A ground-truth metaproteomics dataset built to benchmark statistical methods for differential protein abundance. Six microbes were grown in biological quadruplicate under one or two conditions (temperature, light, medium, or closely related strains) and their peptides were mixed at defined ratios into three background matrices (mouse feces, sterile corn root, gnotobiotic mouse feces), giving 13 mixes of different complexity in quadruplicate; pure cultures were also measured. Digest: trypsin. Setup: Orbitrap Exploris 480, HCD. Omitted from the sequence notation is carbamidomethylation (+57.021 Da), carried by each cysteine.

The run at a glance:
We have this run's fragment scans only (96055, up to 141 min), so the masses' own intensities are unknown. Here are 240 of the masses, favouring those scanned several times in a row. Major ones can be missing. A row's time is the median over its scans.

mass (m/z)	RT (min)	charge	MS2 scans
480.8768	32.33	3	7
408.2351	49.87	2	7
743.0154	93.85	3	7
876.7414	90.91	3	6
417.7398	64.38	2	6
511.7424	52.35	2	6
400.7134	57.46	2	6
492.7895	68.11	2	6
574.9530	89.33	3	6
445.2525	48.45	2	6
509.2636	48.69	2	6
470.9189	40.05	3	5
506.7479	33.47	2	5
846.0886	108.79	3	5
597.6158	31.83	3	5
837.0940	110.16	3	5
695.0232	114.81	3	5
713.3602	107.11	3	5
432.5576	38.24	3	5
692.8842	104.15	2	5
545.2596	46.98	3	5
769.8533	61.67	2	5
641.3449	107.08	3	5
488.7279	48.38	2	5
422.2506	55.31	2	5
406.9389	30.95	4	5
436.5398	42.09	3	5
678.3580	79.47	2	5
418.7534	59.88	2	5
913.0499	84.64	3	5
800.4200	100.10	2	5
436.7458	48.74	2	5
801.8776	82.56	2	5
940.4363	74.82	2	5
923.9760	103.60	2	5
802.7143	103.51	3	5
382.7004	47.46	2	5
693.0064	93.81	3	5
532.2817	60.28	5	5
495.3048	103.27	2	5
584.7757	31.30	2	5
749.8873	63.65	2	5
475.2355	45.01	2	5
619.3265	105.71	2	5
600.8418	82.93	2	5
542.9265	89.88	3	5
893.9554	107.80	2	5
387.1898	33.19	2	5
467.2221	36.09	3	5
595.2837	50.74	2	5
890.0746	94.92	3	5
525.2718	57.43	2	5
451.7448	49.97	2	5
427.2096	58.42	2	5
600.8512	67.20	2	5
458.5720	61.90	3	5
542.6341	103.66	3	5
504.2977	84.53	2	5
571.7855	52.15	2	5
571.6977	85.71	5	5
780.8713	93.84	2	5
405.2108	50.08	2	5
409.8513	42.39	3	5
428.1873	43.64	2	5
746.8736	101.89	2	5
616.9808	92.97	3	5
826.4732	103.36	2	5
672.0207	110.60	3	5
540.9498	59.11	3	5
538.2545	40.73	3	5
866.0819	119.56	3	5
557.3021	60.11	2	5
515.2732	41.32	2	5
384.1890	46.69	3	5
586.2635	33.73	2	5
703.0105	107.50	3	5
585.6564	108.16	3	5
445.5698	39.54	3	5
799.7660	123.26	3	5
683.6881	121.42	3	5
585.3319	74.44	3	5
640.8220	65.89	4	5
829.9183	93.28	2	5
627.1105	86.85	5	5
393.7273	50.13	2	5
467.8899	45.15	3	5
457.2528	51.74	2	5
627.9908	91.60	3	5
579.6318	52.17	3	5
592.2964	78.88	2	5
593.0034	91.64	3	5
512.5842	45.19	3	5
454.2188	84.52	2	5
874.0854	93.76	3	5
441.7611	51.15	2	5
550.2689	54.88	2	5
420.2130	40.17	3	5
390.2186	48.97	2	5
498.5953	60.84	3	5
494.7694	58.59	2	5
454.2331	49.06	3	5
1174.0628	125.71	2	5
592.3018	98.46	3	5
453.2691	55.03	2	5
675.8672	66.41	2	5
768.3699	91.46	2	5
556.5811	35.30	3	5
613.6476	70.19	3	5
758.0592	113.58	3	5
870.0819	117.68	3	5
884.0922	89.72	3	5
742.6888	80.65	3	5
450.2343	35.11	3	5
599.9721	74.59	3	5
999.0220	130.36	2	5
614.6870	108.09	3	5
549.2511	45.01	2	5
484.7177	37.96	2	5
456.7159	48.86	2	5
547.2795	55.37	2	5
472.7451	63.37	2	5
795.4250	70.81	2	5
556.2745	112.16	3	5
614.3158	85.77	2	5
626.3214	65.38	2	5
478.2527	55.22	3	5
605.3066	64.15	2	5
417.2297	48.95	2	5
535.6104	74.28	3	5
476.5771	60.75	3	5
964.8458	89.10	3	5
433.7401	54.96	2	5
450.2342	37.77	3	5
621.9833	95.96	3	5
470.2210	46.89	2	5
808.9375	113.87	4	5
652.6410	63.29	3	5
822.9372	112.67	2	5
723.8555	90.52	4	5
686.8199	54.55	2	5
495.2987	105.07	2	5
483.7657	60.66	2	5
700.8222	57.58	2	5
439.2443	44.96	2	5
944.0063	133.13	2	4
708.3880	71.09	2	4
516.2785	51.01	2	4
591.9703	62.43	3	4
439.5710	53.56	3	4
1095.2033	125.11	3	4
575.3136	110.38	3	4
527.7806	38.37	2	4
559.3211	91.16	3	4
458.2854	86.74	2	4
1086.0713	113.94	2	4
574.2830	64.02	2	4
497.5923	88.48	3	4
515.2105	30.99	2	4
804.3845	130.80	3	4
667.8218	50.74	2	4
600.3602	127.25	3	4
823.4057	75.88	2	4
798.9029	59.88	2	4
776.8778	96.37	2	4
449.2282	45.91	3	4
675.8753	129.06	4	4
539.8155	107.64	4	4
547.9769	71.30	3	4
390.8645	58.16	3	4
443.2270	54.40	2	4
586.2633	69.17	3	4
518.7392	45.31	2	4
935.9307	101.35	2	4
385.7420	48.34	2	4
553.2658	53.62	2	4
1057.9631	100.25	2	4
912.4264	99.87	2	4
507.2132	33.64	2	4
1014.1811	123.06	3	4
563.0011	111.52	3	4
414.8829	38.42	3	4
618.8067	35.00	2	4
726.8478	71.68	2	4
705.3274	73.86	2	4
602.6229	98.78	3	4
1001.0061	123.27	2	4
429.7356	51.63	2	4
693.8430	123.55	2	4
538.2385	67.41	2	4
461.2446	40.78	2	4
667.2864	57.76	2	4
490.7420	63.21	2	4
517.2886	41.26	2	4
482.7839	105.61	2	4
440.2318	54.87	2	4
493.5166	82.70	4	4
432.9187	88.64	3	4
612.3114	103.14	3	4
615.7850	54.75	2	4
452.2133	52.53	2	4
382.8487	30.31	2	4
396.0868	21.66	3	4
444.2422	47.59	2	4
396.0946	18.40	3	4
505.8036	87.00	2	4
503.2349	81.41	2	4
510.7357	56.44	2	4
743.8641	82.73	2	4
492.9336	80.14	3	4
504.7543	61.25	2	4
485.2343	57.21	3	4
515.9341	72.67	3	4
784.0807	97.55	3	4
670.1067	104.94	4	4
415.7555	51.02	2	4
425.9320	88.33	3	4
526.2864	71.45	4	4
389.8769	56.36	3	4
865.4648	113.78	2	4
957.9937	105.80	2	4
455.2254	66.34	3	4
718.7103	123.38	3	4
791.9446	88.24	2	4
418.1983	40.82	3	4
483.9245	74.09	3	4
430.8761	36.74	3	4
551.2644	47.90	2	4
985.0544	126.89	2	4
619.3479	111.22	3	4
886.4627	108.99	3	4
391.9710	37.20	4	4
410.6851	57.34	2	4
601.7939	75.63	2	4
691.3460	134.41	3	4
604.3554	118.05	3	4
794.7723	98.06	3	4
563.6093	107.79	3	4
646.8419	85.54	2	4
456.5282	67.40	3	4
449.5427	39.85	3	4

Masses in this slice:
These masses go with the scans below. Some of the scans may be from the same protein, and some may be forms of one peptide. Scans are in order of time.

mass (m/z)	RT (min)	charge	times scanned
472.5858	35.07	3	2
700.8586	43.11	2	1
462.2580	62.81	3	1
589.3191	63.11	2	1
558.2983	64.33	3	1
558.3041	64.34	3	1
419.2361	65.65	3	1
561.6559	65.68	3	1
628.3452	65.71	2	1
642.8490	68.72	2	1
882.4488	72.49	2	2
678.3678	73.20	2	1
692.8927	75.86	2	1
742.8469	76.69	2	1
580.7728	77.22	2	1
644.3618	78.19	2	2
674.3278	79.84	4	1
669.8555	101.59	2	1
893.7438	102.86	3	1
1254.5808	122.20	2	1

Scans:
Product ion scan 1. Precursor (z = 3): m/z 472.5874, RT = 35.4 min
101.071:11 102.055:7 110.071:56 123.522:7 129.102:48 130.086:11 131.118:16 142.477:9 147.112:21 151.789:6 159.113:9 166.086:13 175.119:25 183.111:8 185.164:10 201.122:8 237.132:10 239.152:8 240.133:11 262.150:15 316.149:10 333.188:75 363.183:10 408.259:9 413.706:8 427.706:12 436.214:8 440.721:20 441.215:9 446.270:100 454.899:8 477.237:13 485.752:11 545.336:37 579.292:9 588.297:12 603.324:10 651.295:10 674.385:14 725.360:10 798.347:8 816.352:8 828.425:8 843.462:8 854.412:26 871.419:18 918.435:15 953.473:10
Peptide call: QKREEAEVIASR
Match confidence: strong, 85%
Next best: nothing close
Protein: Peptidase (RL4613, Q1MAE2, Rhizobium johnstonii)
Interpreted peaks:
| m/z | ion |
|---|---|
| 101.07 | a1 |
| 102.06 | immonium E |
| 175.12 | y1 |
| 239.15 | b2-H2O |
| 240.13 | b2-NH3 |
| 262.15 | y2 |
| 333.19 | y3 |
| 363.18 | b6-NH3^2 |
| 427.71 | b7-NH3^2 |
| 436.21 | b7^2 |
| 446.27 | y4 |
| 477.24 | b8-NH3^2 |
| 485.75 | b8^2 |
| 545.34 | y5 |
| 674.39 | y6 |
| 725.36 | b6-NH3 |
| 854.41 | b7-NH3 |
| 871.42 | b7 |
| 953.47 | b8-NH3 |

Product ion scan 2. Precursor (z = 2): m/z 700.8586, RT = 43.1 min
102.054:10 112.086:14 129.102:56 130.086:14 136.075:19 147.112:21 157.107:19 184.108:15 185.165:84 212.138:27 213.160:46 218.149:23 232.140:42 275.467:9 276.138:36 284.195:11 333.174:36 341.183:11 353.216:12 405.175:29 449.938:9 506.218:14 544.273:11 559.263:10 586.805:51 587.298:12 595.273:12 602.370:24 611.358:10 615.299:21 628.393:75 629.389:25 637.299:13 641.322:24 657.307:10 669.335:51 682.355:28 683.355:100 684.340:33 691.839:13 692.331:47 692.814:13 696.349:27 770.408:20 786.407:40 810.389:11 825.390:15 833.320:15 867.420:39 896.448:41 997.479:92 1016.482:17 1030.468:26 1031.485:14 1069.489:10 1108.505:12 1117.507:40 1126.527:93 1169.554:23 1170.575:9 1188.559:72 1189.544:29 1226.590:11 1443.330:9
Peptide call: IVASYGGEYKDAK
Match confidence: very strong, 99%
Next best: nothing close
Protein: Peptidase (RL4613, Q1MAE2, Rhizobium johnstonii)
Interpreted peaks:
| m/z | ion |
|---|---|
| 102.05 | immonium E |
| 129.10 | y1-H2O |
| 130.09 | y1-NH3 |
| 136.08 | immonium Y |
| 147.11 | y1 |
| 185.17 | a2 |
| 213.16 | b2 |
| 218.15 | y2 |
| 284.20 | b3 |
| 333.17 | y3 |
| 353.22 | b4-H2O |
| 559.26 | y10^2 |
| 691.84 | precursor-H2O^2 |
| 692.33 | precursor-NH3^2 |
| 810.39 | y7 |
| 867.42 | y8 |
| 1030.47 | y9 |
| 1117.51 | y10 |
| 1188.56 | y11 |
Probably co-isolated: M(ox)KETAESYLGEK, charge 2, m/z 701.33; its peaks: b2 276.14, b3 405.18, y6 696.35, y7 825.39, y9 997.48

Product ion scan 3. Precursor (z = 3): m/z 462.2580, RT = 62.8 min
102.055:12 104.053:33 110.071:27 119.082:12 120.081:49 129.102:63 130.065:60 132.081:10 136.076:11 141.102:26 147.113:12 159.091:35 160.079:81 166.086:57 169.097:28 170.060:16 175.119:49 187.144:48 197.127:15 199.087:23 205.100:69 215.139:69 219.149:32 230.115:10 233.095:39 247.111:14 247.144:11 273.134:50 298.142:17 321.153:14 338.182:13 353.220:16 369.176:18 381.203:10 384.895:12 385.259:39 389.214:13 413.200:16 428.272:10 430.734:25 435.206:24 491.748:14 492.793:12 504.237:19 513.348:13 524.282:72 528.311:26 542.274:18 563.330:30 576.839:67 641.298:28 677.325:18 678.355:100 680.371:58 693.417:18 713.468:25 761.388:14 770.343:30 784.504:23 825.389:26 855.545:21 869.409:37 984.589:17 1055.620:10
Peptide call: MTPAEAASLKPLR
Match confidence: very strong, 99%
Next best: nothing close
Protein: Peptidase (RL4613, Q1MAE2, Rhizobium johnstonii)
Interpreted peaks:
| m/z | ion |
|---|---|
| 102.06 | immonium E |
| 104.05 | immonium M |
| 175.12 | y1 |
| 205.10 | a2 |
| 230.12 | AAS internal |
| 233.10 | b2 |
| 298.14 | PAE internal |
| 369.18 | PAEA internal |
| 384.90 | y11^3 |
| 385.26 | y3 |
| 428.27 | y8^2 |
| 491.75 | b10-H2O^2 |
| 492.79 | y9^2 |
| 513.35 | y4 |
| 528.31 | y10^2 |
| 576.84 | y11^2 |
| 713.47 | y6 |
| 784.50 | y7 |
| 855.55 | y8 |
| 984.59 | y9 |
| 1055.62 | y10 |
Probably co-isolated: NWTIVEHDVDR, charge 3, m/z 461.89; its peaks: y3 389.21, y4 504.24, y5 641.30, y6 770.34, y7 869.41

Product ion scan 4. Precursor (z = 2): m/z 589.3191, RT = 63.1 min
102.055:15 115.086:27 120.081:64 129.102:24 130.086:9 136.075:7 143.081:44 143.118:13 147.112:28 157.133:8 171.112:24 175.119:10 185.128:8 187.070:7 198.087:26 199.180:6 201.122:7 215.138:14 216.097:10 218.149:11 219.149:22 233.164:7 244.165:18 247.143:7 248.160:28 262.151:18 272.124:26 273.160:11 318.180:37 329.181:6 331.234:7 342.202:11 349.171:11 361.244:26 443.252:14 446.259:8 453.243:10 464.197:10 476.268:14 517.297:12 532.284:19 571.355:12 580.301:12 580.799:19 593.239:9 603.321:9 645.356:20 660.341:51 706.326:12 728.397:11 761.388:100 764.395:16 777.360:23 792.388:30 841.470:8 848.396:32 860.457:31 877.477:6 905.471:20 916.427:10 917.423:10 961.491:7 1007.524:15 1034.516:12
Peptide call: VAFVTGAGSGVGR
Match confidence: very strong, 99%
Next best: nothing close
Protein: Cyclohexadiene dehydrogenase (pRL110166, Q1M6M1, Rhizobium johnstonii)
Interpreted peaks:
| m/z | ion |
|---|---|
| 120.08 | immonium F |
| 143.12 | a2 |
| 171.11 | b2 |
| 175.12 | y1 |
| 198.09 | AGS-H2O internal |
| 216.10 | AGS internal |
| 318.18 | b3 |
| 329.18 | VTGA internal |
| 532.28 | y6 |
| 603.32 | y7 |
| 660.34 | y8 |
| 761.39 | y9 |
| 860.46 | y10 |
| 1007.52 | y11 |
Probably co-isolated: AAELM(ox)QADLAK, charge 2, m/z 588.80; its peaks: b2 143.08, y1 147.11, y2 218.15, b3 272.12, y3 331.23, y4 446.26, y5 517.30, y6 645.36, y7 792.39, y8 905.47, y9 1034.52

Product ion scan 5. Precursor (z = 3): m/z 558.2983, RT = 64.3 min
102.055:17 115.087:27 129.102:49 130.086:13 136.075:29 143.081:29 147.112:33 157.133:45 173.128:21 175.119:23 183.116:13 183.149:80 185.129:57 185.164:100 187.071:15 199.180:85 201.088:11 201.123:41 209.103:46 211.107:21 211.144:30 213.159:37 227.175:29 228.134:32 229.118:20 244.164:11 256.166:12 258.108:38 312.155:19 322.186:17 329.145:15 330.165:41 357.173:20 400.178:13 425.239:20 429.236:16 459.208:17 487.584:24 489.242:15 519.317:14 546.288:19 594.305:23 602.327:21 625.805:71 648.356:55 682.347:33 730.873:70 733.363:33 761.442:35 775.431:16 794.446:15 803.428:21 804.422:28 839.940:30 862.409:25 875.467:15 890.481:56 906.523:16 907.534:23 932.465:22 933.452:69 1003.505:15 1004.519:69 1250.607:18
Peptide call: VLPITCDVTKGDQVK
Match confidence: strong, 90%
Next best: nothing close
Protein: Cyclohexadiene dehydrogenase (pRL110166, Q1M6M1, Rhizobium johnstonii)
Interpreted peaks:
| m/z | ion |
|---|---|
| 129.10 | y1-H2O |
| 130.09 | y1-NH3 |
| 147.11 | y1 |
| 185.16 | a2 |
| 213.16 | b2 |
| 429.24 | y8-NH3^2 |
| 487.58 | y13^3 |
| 546.29 | y5 |
| 625.81 | y11^2 |
| 682.35 | y12^2 |
| 730.87 | y13^2 |
| 775.43 | y7 |
| 1250.61 | y11 |
Probably co-isolated: LAAEMLENAR, charge 2, m/z 559.28; its peaks: y1 175.12, b2 185.13, b3 256.17, y4 489.24, y5 602.33, y6 733.36, y7 862.41

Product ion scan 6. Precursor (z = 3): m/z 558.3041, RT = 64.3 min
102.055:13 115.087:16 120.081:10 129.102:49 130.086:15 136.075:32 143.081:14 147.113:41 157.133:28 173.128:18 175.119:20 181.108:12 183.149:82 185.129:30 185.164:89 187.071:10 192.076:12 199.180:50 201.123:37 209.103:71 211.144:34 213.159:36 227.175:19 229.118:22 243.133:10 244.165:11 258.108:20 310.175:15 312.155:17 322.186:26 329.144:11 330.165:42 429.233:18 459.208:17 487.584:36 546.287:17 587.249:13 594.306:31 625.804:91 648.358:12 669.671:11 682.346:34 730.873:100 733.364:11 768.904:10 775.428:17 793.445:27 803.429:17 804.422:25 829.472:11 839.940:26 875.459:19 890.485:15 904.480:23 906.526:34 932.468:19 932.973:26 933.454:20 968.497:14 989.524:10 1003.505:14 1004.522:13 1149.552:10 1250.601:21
The same precursor as scan 5 and at about the same time. The peaks in common include scan 5's y1, y5, y7, y11, y11^2, y12^2, y13^2 and y13^3.
Peptide call: VLPITCDVTKGDQVK
Match confidence: very strong, 99%
Next best: nothing close
Protein: Cyclohexadiene dehydrogenase (pRL110166, Q1M6M1, Rhizobium johnstonii)
Interpreted peaks:
| m/z | ion |
|---|---|
| 129.10 | y1-H2O |
| 130.09 | y1-NH3 |
| 147.11 | y1 |
| 185.16 | a2 |
| 213.16 | b2 |
| 487.58 | y13^3 |
| 546.29 | y5 |
| 587.25 | PITCD internal |
| 625.80 | y11^2 |
| 682.35 | y12^2 |
| 730.87 | y13^2 |
| 775.43 | y7 |
| 989.52 | y9 |
| 1149.55 | y10 |
| 1250.60 | y11 |

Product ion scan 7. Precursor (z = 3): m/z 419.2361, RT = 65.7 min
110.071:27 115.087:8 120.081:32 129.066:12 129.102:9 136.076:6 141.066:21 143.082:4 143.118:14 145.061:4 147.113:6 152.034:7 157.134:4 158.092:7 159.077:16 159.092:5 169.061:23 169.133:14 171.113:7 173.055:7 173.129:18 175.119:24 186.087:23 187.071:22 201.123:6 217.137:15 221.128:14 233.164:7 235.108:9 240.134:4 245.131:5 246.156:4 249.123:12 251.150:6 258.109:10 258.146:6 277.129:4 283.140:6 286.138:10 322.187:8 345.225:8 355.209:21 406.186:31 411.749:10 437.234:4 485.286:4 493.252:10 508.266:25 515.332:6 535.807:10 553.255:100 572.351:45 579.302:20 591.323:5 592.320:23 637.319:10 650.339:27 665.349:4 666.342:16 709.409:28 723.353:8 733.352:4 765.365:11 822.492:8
Peptide call: GQTFLHGGLGIR
Match confidence: very strong, 99%
Next best: nothing close
Protein: Peptidase (RL4613, Q1MAE2, Rhizobium johnstonii)
Interpreted peaks:
| m/z | ion |
|---|---|
| 110.07 | immonium H |
| 120.08 | immonium F |
| 158.09 | a2 |
| 169.06 | b2-NH3 |
| 175.12 | y1 |
| 186.09 | b2 |
| 345.23 | y3 |
| 355.21 | y7^2 |
| 411.75 | y8^2 |
| 485.29 | y9^2 |
| 515.33 | y5 |
| 535.81 | y10^2 |
| 572.35 | y6 |
| 591.32 | y11-NH3^2 |
| 666.34 | b6-H2O |
| 709.41 | y7 |
| 723.35 | b7-H2O |
| 822.49 | y8 |
Probably co-isolated: ADAAWFR, charge 2, m/z 418.71; its peaks: b2 187.07, b3 258.11, y2 322.19, y3 508.27, y4 579.30, y5 650.34, y6 765.37

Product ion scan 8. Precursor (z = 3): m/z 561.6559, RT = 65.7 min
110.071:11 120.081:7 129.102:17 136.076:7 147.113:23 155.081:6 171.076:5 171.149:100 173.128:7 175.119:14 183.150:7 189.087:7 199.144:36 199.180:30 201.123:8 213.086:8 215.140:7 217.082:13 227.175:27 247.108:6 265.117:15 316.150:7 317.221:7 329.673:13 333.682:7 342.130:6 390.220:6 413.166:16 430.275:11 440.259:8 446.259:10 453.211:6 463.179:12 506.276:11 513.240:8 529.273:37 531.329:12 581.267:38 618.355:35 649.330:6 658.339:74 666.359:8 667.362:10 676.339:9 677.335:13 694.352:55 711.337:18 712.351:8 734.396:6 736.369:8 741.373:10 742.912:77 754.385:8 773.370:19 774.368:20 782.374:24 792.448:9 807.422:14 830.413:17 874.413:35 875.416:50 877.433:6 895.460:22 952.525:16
Peptide call: VVTVRPGENISTLAAR
Match confidence: strong, 90%
Next best: nothing close
Protein: Peptidase (RL4613, Q1MAE2, Rhizobium johnstonii)
Interpreted peaks:
| m/z | ion |
|---|---|
| 171.15 | a2 |
| 175.12 | y1 |
| 199.14 | b2 |
| 430.28 | y4 |
| 531.33 | y5 |
| 618.36 | y6 |
| 734.40 | y14-NH3^2 |
| 742.91 | y14^2 |
| 792.45 | y15^2 |
| 952.53 | b9 |

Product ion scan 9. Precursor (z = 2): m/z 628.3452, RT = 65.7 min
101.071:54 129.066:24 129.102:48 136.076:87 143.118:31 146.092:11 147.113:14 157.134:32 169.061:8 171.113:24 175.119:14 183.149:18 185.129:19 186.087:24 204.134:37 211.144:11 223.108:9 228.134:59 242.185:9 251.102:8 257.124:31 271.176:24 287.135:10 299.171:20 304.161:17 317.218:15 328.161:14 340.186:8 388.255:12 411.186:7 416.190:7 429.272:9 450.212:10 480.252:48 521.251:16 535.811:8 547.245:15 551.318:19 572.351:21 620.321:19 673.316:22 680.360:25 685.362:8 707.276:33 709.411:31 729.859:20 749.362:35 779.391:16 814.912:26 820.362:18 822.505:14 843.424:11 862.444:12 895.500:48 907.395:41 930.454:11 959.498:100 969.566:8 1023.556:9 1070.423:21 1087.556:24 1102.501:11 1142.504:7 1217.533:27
Same neutral mass as scan 7, at another charge and at about the same time. The peaks in common include that scan's b2, y1, y6, y7 and y10^2.
Peptide call: GQTFLHGGLGIR
Match confidence: strong, 90%
Next best: nothing close
Protein: Peptidase (RL4613, Q1MAE2, Rhizobium johnstonii)
Interpreted peaks:
| m/z | ion |
|---|---|
| 101.07 | immonium Q |
| 169.06 | b2-NH3 |
| 175.12 | y1 |
| 186.09 | b2 |
| 271.18 | y2-NH3 |
| 287.14 | b3 |
| 416.19 | b4-H2O |
| 535.81 | y10^2 |
| 572.35 | y6 |
| 709.41 | y7 |
| 969.57 | y9 |
Probably co-isolated: AGQAVLKDGDSYEYAIGK, charge 3, m/z 628.98; its peaks: b2 129.07, y1 147.11, y2 204.13, b3 257.12, y3 317.22, b4 328.16, y4 388.26, y5 551.32, y6 680.36, y7 843.42, y8 930.45, y10 1102.50, y11 1217.53

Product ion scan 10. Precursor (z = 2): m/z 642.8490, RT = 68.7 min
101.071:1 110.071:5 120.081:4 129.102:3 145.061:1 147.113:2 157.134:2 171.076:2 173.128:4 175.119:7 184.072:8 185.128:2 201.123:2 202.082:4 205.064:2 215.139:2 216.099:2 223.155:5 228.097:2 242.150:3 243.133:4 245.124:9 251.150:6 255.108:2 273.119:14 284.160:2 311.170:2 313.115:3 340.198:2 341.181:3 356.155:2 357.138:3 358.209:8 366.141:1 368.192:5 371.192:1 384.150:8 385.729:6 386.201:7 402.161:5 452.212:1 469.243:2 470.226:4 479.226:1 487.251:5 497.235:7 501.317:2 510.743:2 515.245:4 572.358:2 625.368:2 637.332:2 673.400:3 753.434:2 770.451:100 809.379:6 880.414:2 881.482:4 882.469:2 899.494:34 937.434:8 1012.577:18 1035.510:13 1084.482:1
Peptide call: GSGALEPTANVLR
Match confidence: very strong, 99%
Next best: nothing close
Protein: Peptidase (RL4613, Q1MAE2, Rhizobium johnstonii)
Interpreted peaks:
| m/z | ion |
|---|---|
| 145.06 | b2 |
| 157.13 | AL-CO internal |
| 175.12 | y1 |
| 184.07 | b3-H2O |
| 185.13 | AL internal |
| 202.08 | b3 |
| 215.14 | LE-CO internal |
| 216.10 | SGA internal |
| 242.15 | GAL internal |
| 243.13 | LE internal |
| 245.12 | a4 |
| 255.11 | b4-H2O |
| 273.12 | b4 |
| 358.21 | a5 |
| 368.19 | b5-H2O |
| 371.19 | GALE internal |
| 385.73 | y7^2 |
| 386.20 | b5 |
| 487.25 | a6 |
| 497.24 | b6-H2O |
| 501.32 | y4 |
| 515.25 | b6 |
| 673.40 | y6 |
| 770.45 | y7 |
| 880.41 | b10-H2O |
| 881.48 | y8-H2O |
| 882.47 | y8-NH3 |
| 899.49 | y8 |
| 1012.58 | y9 |

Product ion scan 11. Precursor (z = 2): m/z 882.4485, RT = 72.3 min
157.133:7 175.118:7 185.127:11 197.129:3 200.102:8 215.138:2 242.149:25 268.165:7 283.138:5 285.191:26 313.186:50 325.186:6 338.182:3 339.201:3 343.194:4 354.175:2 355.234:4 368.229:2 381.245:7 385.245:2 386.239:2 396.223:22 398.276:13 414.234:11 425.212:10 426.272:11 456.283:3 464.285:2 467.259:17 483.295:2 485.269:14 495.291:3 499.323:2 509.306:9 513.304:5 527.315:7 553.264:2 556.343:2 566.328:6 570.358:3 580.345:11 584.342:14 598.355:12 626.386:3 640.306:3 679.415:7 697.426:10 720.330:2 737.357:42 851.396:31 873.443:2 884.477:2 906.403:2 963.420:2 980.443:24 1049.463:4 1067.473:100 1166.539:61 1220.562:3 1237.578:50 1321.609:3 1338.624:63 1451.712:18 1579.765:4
Peptide call: IAGALTAVSENPSQSYR
Match confidence: very strong, 99%
Next best: nothing close
Protein: Peptidase (RL4613, Q1MAE2, Rhizobium johnstonii)
Interpreted peaks:
| m/z | ion |
|---|---|
| 157.13 | a2 |
| 175.12 | y1 |
| 185.13 | b2 |
| 197.13 | LT-H2O internal |
| 200.10 | AGA internal |
| 215.14 | LT internal |
| 242.15 | b3 |
| 285.19 | a4 |
| 313.19 | b4 |
| 338.18 | y2 |
| 343.19 | GALT internal |
| 385.25 | LTAV internal |
| 398.28 | a5 |
| 425.21 | y3 |
| 426.27 | b5 |
| 499.32 | a6 |
| 509.31 | b6-H2O |
| 527.32 | b6 |
| 553.26 | y4 |
| 570.36 | a7 |
| 580.35 | b7-H2O |
| 598.36 | b7 |
| 640.31 | y5 |
| 679.42 | b8-H2O |
| 697.43 | b8 |
| 720.33 | y6-NH3 |
| 737.36 | y6 |
| 851.40 | y7 |
| 873.44 | precursor-H2O^2 |
| 963.42 | y8-NH3 |
| 980.44 | y8 |
| 1049.46 | y9-H2O |
| 1067.47 | y9 |
| 1166.54 | y10 |
| 1220.56 | y11-NH3 |
| 1237.58 | y11 |
| 1321.61 | y12-NH3 |
| 1338.62 | y12 |
| 1451.71 | y13 |
| 1579.77 | y15 |

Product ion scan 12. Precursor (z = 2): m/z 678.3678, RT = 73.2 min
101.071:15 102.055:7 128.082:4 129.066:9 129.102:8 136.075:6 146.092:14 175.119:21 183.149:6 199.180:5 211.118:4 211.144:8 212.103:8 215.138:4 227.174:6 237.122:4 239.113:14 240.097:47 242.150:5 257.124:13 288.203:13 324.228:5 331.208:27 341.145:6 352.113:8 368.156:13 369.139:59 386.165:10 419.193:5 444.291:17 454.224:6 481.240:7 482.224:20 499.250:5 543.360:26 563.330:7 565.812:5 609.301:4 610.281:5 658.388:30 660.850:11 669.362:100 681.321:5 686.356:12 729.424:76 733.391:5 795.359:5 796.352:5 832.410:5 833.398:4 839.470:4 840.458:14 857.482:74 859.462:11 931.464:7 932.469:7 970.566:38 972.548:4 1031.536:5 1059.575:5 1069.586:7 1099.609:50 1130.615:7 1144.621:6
Peptide call: QQELQADVIGVR
Match confidence: very strong, 99%
Next best: nothing close
Protein: Peptidase (RL4613, Q1MAE2, Rhizobium johnstonii)
Interpreted peaks:
| m/z | ion |
|---|---|
| 101.07 | a1 |
| 102.06 | immonium E |
| 175.12 | y1 |
| 239.11 | b2-H2O |
| 240.10 | b2-NH3 |
| 242.15 | LQ internal |
| 257.12 | b2 |
| 331.21 | y3 |
| 368.16 | b3-H2O |
| 369.14 | b3-NH3 |
| 386.17 | b3 |
| 444.29 | y4 |
| 481.24 | b4-H2O |
| 482.22 | b4-NH3 |
| 499.25 | b4 |
| 543.36 | y5 |
| 609.30 | b5-H2O |
| 610.28 | b5-NH3 |
| 658.39 | y6 |
| 669.36 | precursor-H2O^2 |
| 681.32 | b6-NH3 |
| 729.42 | y7 |
| 795.36 | b7-H2O |
| 796.35 | b7-NH3 |
| 839.47 | y8-H2O |
| 840.46 | y8-NH3 |
| 857.48 | y8 |
| 970.57 | y9 |
| 1099.61 | y10 |

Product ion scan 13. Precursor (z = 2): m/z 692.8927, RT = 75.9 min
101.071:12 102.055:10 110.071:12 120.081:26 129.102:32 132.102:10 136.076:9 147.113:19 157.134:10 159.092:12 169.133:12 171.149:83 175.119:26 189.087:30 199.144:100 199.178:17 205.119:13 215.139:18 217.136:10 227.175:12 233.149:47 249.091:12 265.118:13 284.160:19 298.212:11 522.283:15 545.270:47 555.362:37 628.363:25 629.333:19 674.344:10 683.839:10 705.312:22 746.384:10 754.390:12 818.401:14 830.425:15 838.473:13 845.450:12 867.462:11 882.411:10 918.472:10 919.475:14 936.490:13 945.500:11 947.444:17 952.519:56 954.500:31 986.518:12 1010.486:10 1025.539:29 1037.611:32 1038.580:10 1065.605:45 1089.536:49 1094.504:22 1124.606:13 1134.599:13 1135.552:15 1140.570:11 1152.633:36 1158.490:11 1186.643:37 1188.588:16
Against scan 8, this peptide measures about 298.18 Da lighter. Shared peaks include that scan's b2 and b9. Shifted by that mass: that scan's y4 to 132.10 (y1 here), y5 to 233.15 (y2 here).
Peptide call: VVTVRPGENISTL
Match confidence: very strong, 99%
Next best: nothing close
Protein: Peptidase (RL4613, Q1MAE2, Rhizobium johnstonii)
Interpreted peaks:
| m/z | ion |
|---|---|
| 102.06 | immonium E |
| 132.10 | y1 |
| 171.15 | a2 |
| 199.14 | b2 |
| 215.14 | y2-H2O |
| 233.15 | y2 |
| 555.36 | b5 |
| 830.43 | y8 |
| 838.47 | b8 |
| 952.52 | b9 |
| 986.52 | y9 |
| 1037.61 | a10 |
| 1065.61 | b10 |
| 1152.63 | b11 |
| 1186.64 | y11 |

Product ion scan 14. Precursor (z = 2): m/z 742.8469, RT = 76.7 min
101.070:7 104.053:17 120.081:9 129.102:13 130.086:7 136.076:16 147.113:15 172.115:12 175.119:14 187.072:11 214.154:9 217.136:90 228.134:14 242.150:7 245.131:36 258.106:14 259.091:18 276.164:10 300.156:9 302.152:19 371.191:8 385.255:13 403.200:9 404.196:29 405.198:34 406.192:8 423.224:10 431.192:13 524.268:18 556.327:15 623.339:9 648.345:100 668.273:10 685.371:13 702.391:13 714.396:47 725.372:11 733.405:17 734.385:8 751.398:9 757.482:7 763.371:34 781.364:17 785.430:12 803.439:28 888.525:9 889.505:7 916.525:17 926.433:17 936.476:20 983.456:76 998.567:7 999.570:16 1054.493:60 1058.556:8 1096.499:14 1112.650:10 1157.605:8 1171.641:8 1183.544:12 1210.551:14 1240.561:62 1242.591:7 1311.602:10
Peptide call: MLGEAGYDPYAAAR
Match confidence: very strong, 99%
Next best: nothing close
Protein: Peptidase (RL4613, Q1MAE2, Rhizobium johnstonii)
Interpreted peaks:
| m/z | ion |
|---|---|
| 104.05 | immonium M |
| 136.08 | immonium Y |
| 175.12 | y1 |
| 187.07 | GE internal |
| 217.14 | a2 |
| 245.13 | b2 |
| 258.11 | GEA internal |
| 300.16 | LGE internal |
| 302.15 | b3 |
| 371.19 | LGEA internal |
| 403.20 | a4 |
| 431.19 | b4 |
| 648.35 | y6 |
| 763.37 | y7 |
| 926.43 | y8 |
| 983.46 | y9 |
| 1054.49 | y10 |
| 1183.54 | y11 |
| 1240.56 | y12 |

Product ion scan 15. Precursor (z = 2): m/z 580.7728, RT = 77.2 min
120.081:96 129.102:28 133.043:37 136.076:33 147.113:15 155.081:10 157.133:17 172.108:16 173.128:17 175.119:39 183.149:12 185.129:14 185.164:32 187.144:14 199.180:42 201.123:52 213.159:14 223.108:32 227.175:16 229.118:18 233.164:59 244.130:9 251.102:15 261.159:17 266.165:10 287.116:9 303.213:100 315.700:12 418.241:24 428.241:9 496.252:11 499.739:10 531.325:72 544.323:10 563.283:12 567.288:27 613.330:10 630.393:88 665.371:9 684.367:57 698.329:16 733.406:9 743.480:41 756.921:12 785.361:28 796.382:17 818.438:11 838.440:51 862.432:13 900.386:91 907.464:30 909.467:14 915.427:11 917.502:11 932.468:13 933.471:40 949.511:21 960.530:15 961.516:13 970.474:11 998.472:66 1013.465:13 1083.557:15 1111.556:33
Peptide call: FLDSMAAYSR
Match confidence: very strong, 99%
Next best: nothing close
Protein: Peptidase (RL4613, Q1MAE2, Rhizobium johnstonii)
Interpreted peaks:
| m/z | ion |
|---|---|
| 120.08 | immonium F |
| 136.08 | immonium Y |
| 175.12 | y1 |
| 233.16 | a2 |
| 261.16 | b2 |
| 496.25 | y4 |
| 567.29 | y5 |
| 698.33 | y6 |
| 785.36 | y7 |
| 900.39 | y8 |
| 1013.47 | y9 |

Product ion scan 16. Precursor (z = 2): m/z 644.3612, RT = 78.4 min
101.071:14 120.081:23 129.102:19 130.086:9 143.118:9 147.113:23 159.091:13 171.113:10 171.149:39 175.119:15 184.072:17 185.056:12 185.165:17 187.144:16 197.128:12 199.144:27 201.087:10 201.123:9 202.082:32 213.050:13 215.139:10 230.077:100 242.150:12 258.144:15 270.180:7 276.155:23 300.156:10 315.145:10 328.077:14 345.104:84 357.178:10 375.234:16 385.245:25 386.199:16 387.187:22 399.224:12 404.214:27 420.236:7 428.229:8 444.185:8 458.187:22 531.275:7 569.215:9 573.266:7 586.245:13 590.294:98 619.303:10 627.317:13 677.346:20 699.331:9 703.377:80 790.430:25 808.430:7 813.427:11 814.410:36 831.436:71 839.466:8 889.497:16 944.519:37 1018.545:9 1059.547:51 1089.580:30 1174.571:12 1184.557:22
Peptide call: VVAEVLSSDIAGK
Match confidence: very strong, 99%
Next best: nothing close
Protein: Peptidase (RL4613, Q1MAE2, Rhizobium johnstonii)
Interpreted peaks:
| m/z | ion |
|---|---|
| 129.10 | y1-H2O |
| 130.09 | y1-NH3 |
| 147.11 | y1 |
| 171.15 | a2 |
| 199.14 | b2 |
| 258.14 | y3-NH3 |
| 270.18 | b3 |
| 399.22 | b4 |
| 677.35 | y7 |
| 790.43 | y8 |
| 889.50 | y9 |
| 1018.55 | y10 |
| 1089.58 | y11 |
Probably co-isolated: NDDLQIWQEK, charge 2, m/z 644.81; its peaks: b2 230.08, y2 276.16, b3 345.10, y3 404.21, b4 458.19, b5 586.25, y4 590.29, b6 699.33, y5 703.38, y6 831.44, y7 944.52, y8 1059.55, y9 1174.57

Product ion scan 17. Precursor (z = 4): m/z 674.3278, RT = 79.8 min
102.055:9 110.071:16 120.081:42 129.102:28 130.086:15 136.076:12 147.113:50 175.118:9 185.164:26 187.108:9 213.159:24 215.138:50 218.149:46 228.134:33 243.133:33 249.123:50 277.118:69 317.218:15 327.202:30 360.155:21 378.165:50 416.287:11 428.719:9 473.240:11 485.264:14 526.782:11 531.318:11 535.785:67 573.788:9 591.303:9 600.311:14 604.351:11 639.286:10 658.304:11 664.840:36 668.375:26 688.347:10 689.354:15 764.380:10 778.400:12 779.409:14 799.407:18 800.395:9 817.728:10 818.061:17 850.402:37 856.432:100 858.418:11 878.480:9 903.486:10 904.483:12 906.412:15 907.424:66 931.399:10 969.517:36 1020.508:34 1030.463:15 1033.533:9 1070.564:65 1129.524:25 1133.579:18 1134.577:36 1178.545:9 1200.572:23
Peptide call: no confident match

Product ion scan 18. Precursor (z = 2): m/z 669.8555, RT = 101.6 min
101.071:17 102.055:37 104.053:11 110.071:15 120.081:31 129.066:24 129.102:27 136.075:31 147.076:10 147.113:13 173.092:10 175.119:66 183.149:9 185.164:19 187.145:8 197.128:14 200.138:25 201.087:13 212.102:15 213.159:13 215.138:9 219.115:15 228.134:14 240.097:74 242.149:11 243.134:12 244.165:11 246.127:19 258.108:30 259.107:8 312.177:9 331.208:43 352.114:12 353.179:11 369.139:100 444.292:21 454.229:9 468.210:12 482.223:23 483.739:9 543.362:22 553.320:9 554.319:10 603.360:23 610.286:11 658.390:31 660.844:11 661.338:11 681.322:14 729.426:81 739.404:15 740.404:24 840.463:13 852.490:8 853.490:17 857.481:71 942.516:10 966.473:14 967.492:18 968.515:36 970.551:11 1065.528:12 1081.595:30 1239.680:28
Relative to scan 12, this peptide measures about 17.02 Da lighter. The peaks in common include that scan's y1, y3, y4, y5, y6, y7 and y8. Moved by the same mass: scan 12's b2 to 240.10, b3 to 369.14, b4 to 482.22.
Peptide call: (pyro)-QQELQADVIGVR
Match confidence: very strong, 99%
Next best: nothing close
Protein: Peptidase (RL4613, Q1MAE2, Rhizobium johnstonii)
Interpreted peaks:
| m/z | ion |
|---|---|
| 101.07 | immonium Q |
| 102.06 | immonium E |
| 175.12 | y1 |
| 185.16 | VI-CO internal |
| 212.10 | a2 |
| 213.16 | VI internal |
| 215.14 | EL-CO internal |
| 240.10 | b2 |
| 242.15 | LQ internal |
| 243.13 | EL internal |
| 258.11 | QE internal |
| 331.21 | y3 |
| 352.11 | b3-NH3 |
| 369.14 | b3 |
| 444.29 | y4 |
| 454.23 | a4 |
| 482.22 | b4 |
| 543.36 | y5 |
| 610.29 | b5 |
| 658.39 | y6 |
| 660.84 | precursor-H2O^2 |
| 661.34 | precursor-NH3^2 |
| 681.32 | b6 |
| 729.43 | y7 |
| 840.46 | y8-NH3 |
| 857.48 | y8 |
| 1065.53 | b10 |
| 1081.60 | y10-H2O |

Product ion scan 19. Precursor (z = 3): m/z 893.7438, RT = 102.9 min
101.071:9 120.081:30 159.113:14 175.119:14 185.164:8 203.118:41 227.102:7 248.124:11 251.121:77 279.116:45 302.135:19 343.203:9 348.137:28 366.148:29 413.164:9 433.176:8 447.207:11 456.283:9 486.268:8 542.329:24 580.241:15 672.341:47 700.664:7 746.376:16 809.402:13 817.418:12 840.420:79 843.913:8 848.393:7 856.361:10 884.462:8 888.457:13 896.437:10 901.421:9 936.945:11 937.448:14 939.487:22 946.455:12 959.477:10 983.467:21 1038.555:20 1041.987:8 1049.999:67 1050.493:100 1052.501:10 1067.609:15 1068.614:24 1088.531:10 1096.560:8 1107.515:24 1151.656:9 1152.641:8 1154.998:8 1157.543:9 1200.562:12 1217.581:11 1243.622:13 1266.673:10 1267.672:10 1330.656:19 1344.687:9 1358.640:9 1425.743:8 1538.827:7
Peptide call: FMSVDPEADQSLDFLSSHPNSAQR as its M+1 isotope
Match confidence: very strong, 99%
Next best: nothing close
Protein: Peptidase (RL4613, Q1MAE2, Rhizobium johnstonii)
Interpreted peaks:
| m/z | ion |
|---|---|
| 101.07 | immonium Q |
| 120.08 | immonium F |
| 175.12 | y1 |
| 227.10 | PE internal |
| 251.12 | a2 |
| 279.12 | b2 |
| 302.14 | SVD internal |
| 348.14 | b3-H2O |
| 366.15 | b3 |
| 413.16 | DPEA internal |
| 433.18 | MSVD internal |
| 447.21 | b4-H2O |
| 580.24 | b5 |
| 672.34 | y6 |
| 809.40 | y7 |
| 843.91 | y15^2 |
| 896.44 | y8 |
| 901.42 | y16^2 |
| 936.95 | y17^2 |
| 937.45 | y17^2+i |
| 983.47 | y9 |
| 1050.00 | y19^2 |
| 1050.49 | y19^2+i |
| 1096.56 | y10 |
| 1107.52 | y20^2 |
| 1200.56 | y22^2 |
| 1243.62 | y11 |
| 1358.64 | y12 |

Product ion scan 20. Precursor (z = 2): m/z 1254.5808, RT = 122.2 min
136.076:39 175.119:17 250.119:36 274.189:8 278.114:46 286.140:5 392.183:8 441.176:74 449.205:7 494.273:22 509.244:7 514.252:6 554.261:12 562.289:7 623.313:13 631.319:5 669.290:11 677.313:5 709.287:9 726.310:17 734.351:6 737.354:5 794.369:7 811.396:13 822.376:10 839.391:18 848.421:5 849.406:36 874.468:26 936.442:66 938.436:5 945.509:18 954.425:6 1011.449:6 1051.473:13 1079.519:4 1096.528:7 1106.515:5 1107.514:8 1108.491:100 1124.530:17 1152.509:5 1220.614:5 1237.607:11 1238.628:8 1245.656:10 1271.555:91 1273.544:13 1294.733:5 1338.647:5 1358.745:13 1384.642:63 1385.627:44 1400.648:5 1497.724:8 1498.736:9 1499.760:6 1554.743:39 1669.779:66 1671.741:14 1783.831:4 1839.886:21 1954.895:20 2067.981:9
Peptide call: NYYLDGIDGLLYGDSPEEGYVR
Match confidence: very strong, 99%
Next best: nothing close
Protein: Peptidase (RL4613, Q1MAE2, Rhizobium johnstonii)
Interpreted peaks:
| m/z | ion |
|---|---|
| 136.08 | immonium Y |
| 175.12 | y1 |
| 250.12 | a2 |
| 274.19 | y2 |
| 278.11 | b2 |
| 286.14 | LDG internal |
| 392.18 | YLD internal |
| 441.18 | b3 |
| 449.21 | YLDG internal |
| 494.27 | y4 |
| 554.26 | b4 |
| 623.31 | y5 |
| 669.29 | b5 |
| 709.29 | b6-NH3 |
| 726.31 | b6 |
| 734.35 | y6-H2O |
| 811.40 | a7 |
| 822.38 | b7-NH3 |
| 839.39 | b7 |
| 849.41 | y7 |
| 936.44 | y8 |
| 954.43 | b8 |
| 1011.45 | b9 |
| 1051.47 | y9 |
| 1096.53 | a10 |
| 1106.52 | b10-H2O |
| 1107.51 | b10-NH3 |
| 1108.49 | y10 |
| 1124.53 | b10 |
| 1237.61 | b11 |
| 1271.56 | y11 |
| 1384.64 | y12 |
| 1497.72 | y13 |
| 1498.74 | y13+i |
| 1554.74 | y14 |
| 1669.78 | y15 |
| 1839.89 | y17 |
| 1954.90 | y18 |
| 2067.98 | y19 |

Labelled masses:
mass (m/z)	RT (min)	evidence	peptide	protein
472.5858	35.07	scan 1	QKREEAEVIASR	Peptidase (Q1MAE2)
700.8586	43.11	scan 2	IVASYGGEYKDAK	Peptidase (Q1MAE2)
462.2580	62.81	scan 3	MTPAEAASLKPLR	Peptidase (Q1MAE2)
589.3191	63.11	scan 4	VAFVTGAGSGVGR	Cyclohexadiene dehydrogenase (Q1M6M1)
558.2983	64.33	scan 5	VLPITCDVTKGDQVK	Cyclohexadiene dehydrogenase (Q1M6M1)
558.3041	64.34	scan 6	VLPITCDVTKGDQVK	Cyclohexadiene dehydrogenase (Q1M6M1)
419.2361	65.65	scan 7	GQTFLHGGLGIR	Peptidase (Q1MAE2)
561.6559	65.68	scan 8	VVTVRPGENISTLAAR	Peptidase (Q1MAE2)
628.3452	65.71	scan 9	GQTFLHGGLGIR	Peptidase (Q1MAE2)
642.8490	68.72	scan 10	GSGALEPTANVLR	Peptidase (Q1MAE2)
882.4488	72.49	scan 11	IAGALTAVSENPSQSYR	Peptidase (Q1MAE2)
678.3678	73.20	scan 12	QQELQADVIGVR	Peptidase (Q1MAE2)
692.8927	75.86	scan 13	VVTVRPGENISTL	Peptidase (Q1MAE2)
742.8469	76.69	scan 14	MLGEAGYDPYAAAR	Peptidase (Q1MAE2)
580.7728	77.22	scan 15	FLDSMAAYSR	Peptidase (Q1MAE2)
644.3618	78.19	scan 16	VVAEVLSSDIAGK	Peptidase (Q1MAE2)
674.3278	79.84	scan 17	unknown	-
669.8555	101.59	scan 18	(pyro)-QQELQADVIGVR	Peptidase (Q1MAE2)
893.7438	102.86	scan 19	FMSVDPEADQSLDFLSSHPNSAQR as its M+1 isotope	Peptidase (Q1MAE2)
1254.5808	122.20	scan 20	NYYLDGIDGLLYGDSPEEGYVR	Peptidase (Q1MAE2)

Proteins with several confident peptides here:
- Scans 1, 2, 3, 7, 8, 9, 10, 11, 12, 13, 14, 15, 16, 18, 19 and 20: 14 peptides of Peptidase (RL4613, Q1MAE2, Rhizobium johnstonii). These scans cover residues 55-67, 75-91, 146-170, 186-245, 268-301, 400-412, 418-430 and 433-448 of its 482 residues.
- Scans 4, 5 and 6: 2 peptides of Cyclohexadiene dehydrogenase (pRL110166, Q1M6M1, Rhizobium johnstonii). These scans cover residues 16-28 and 65-79 of its 261 residues.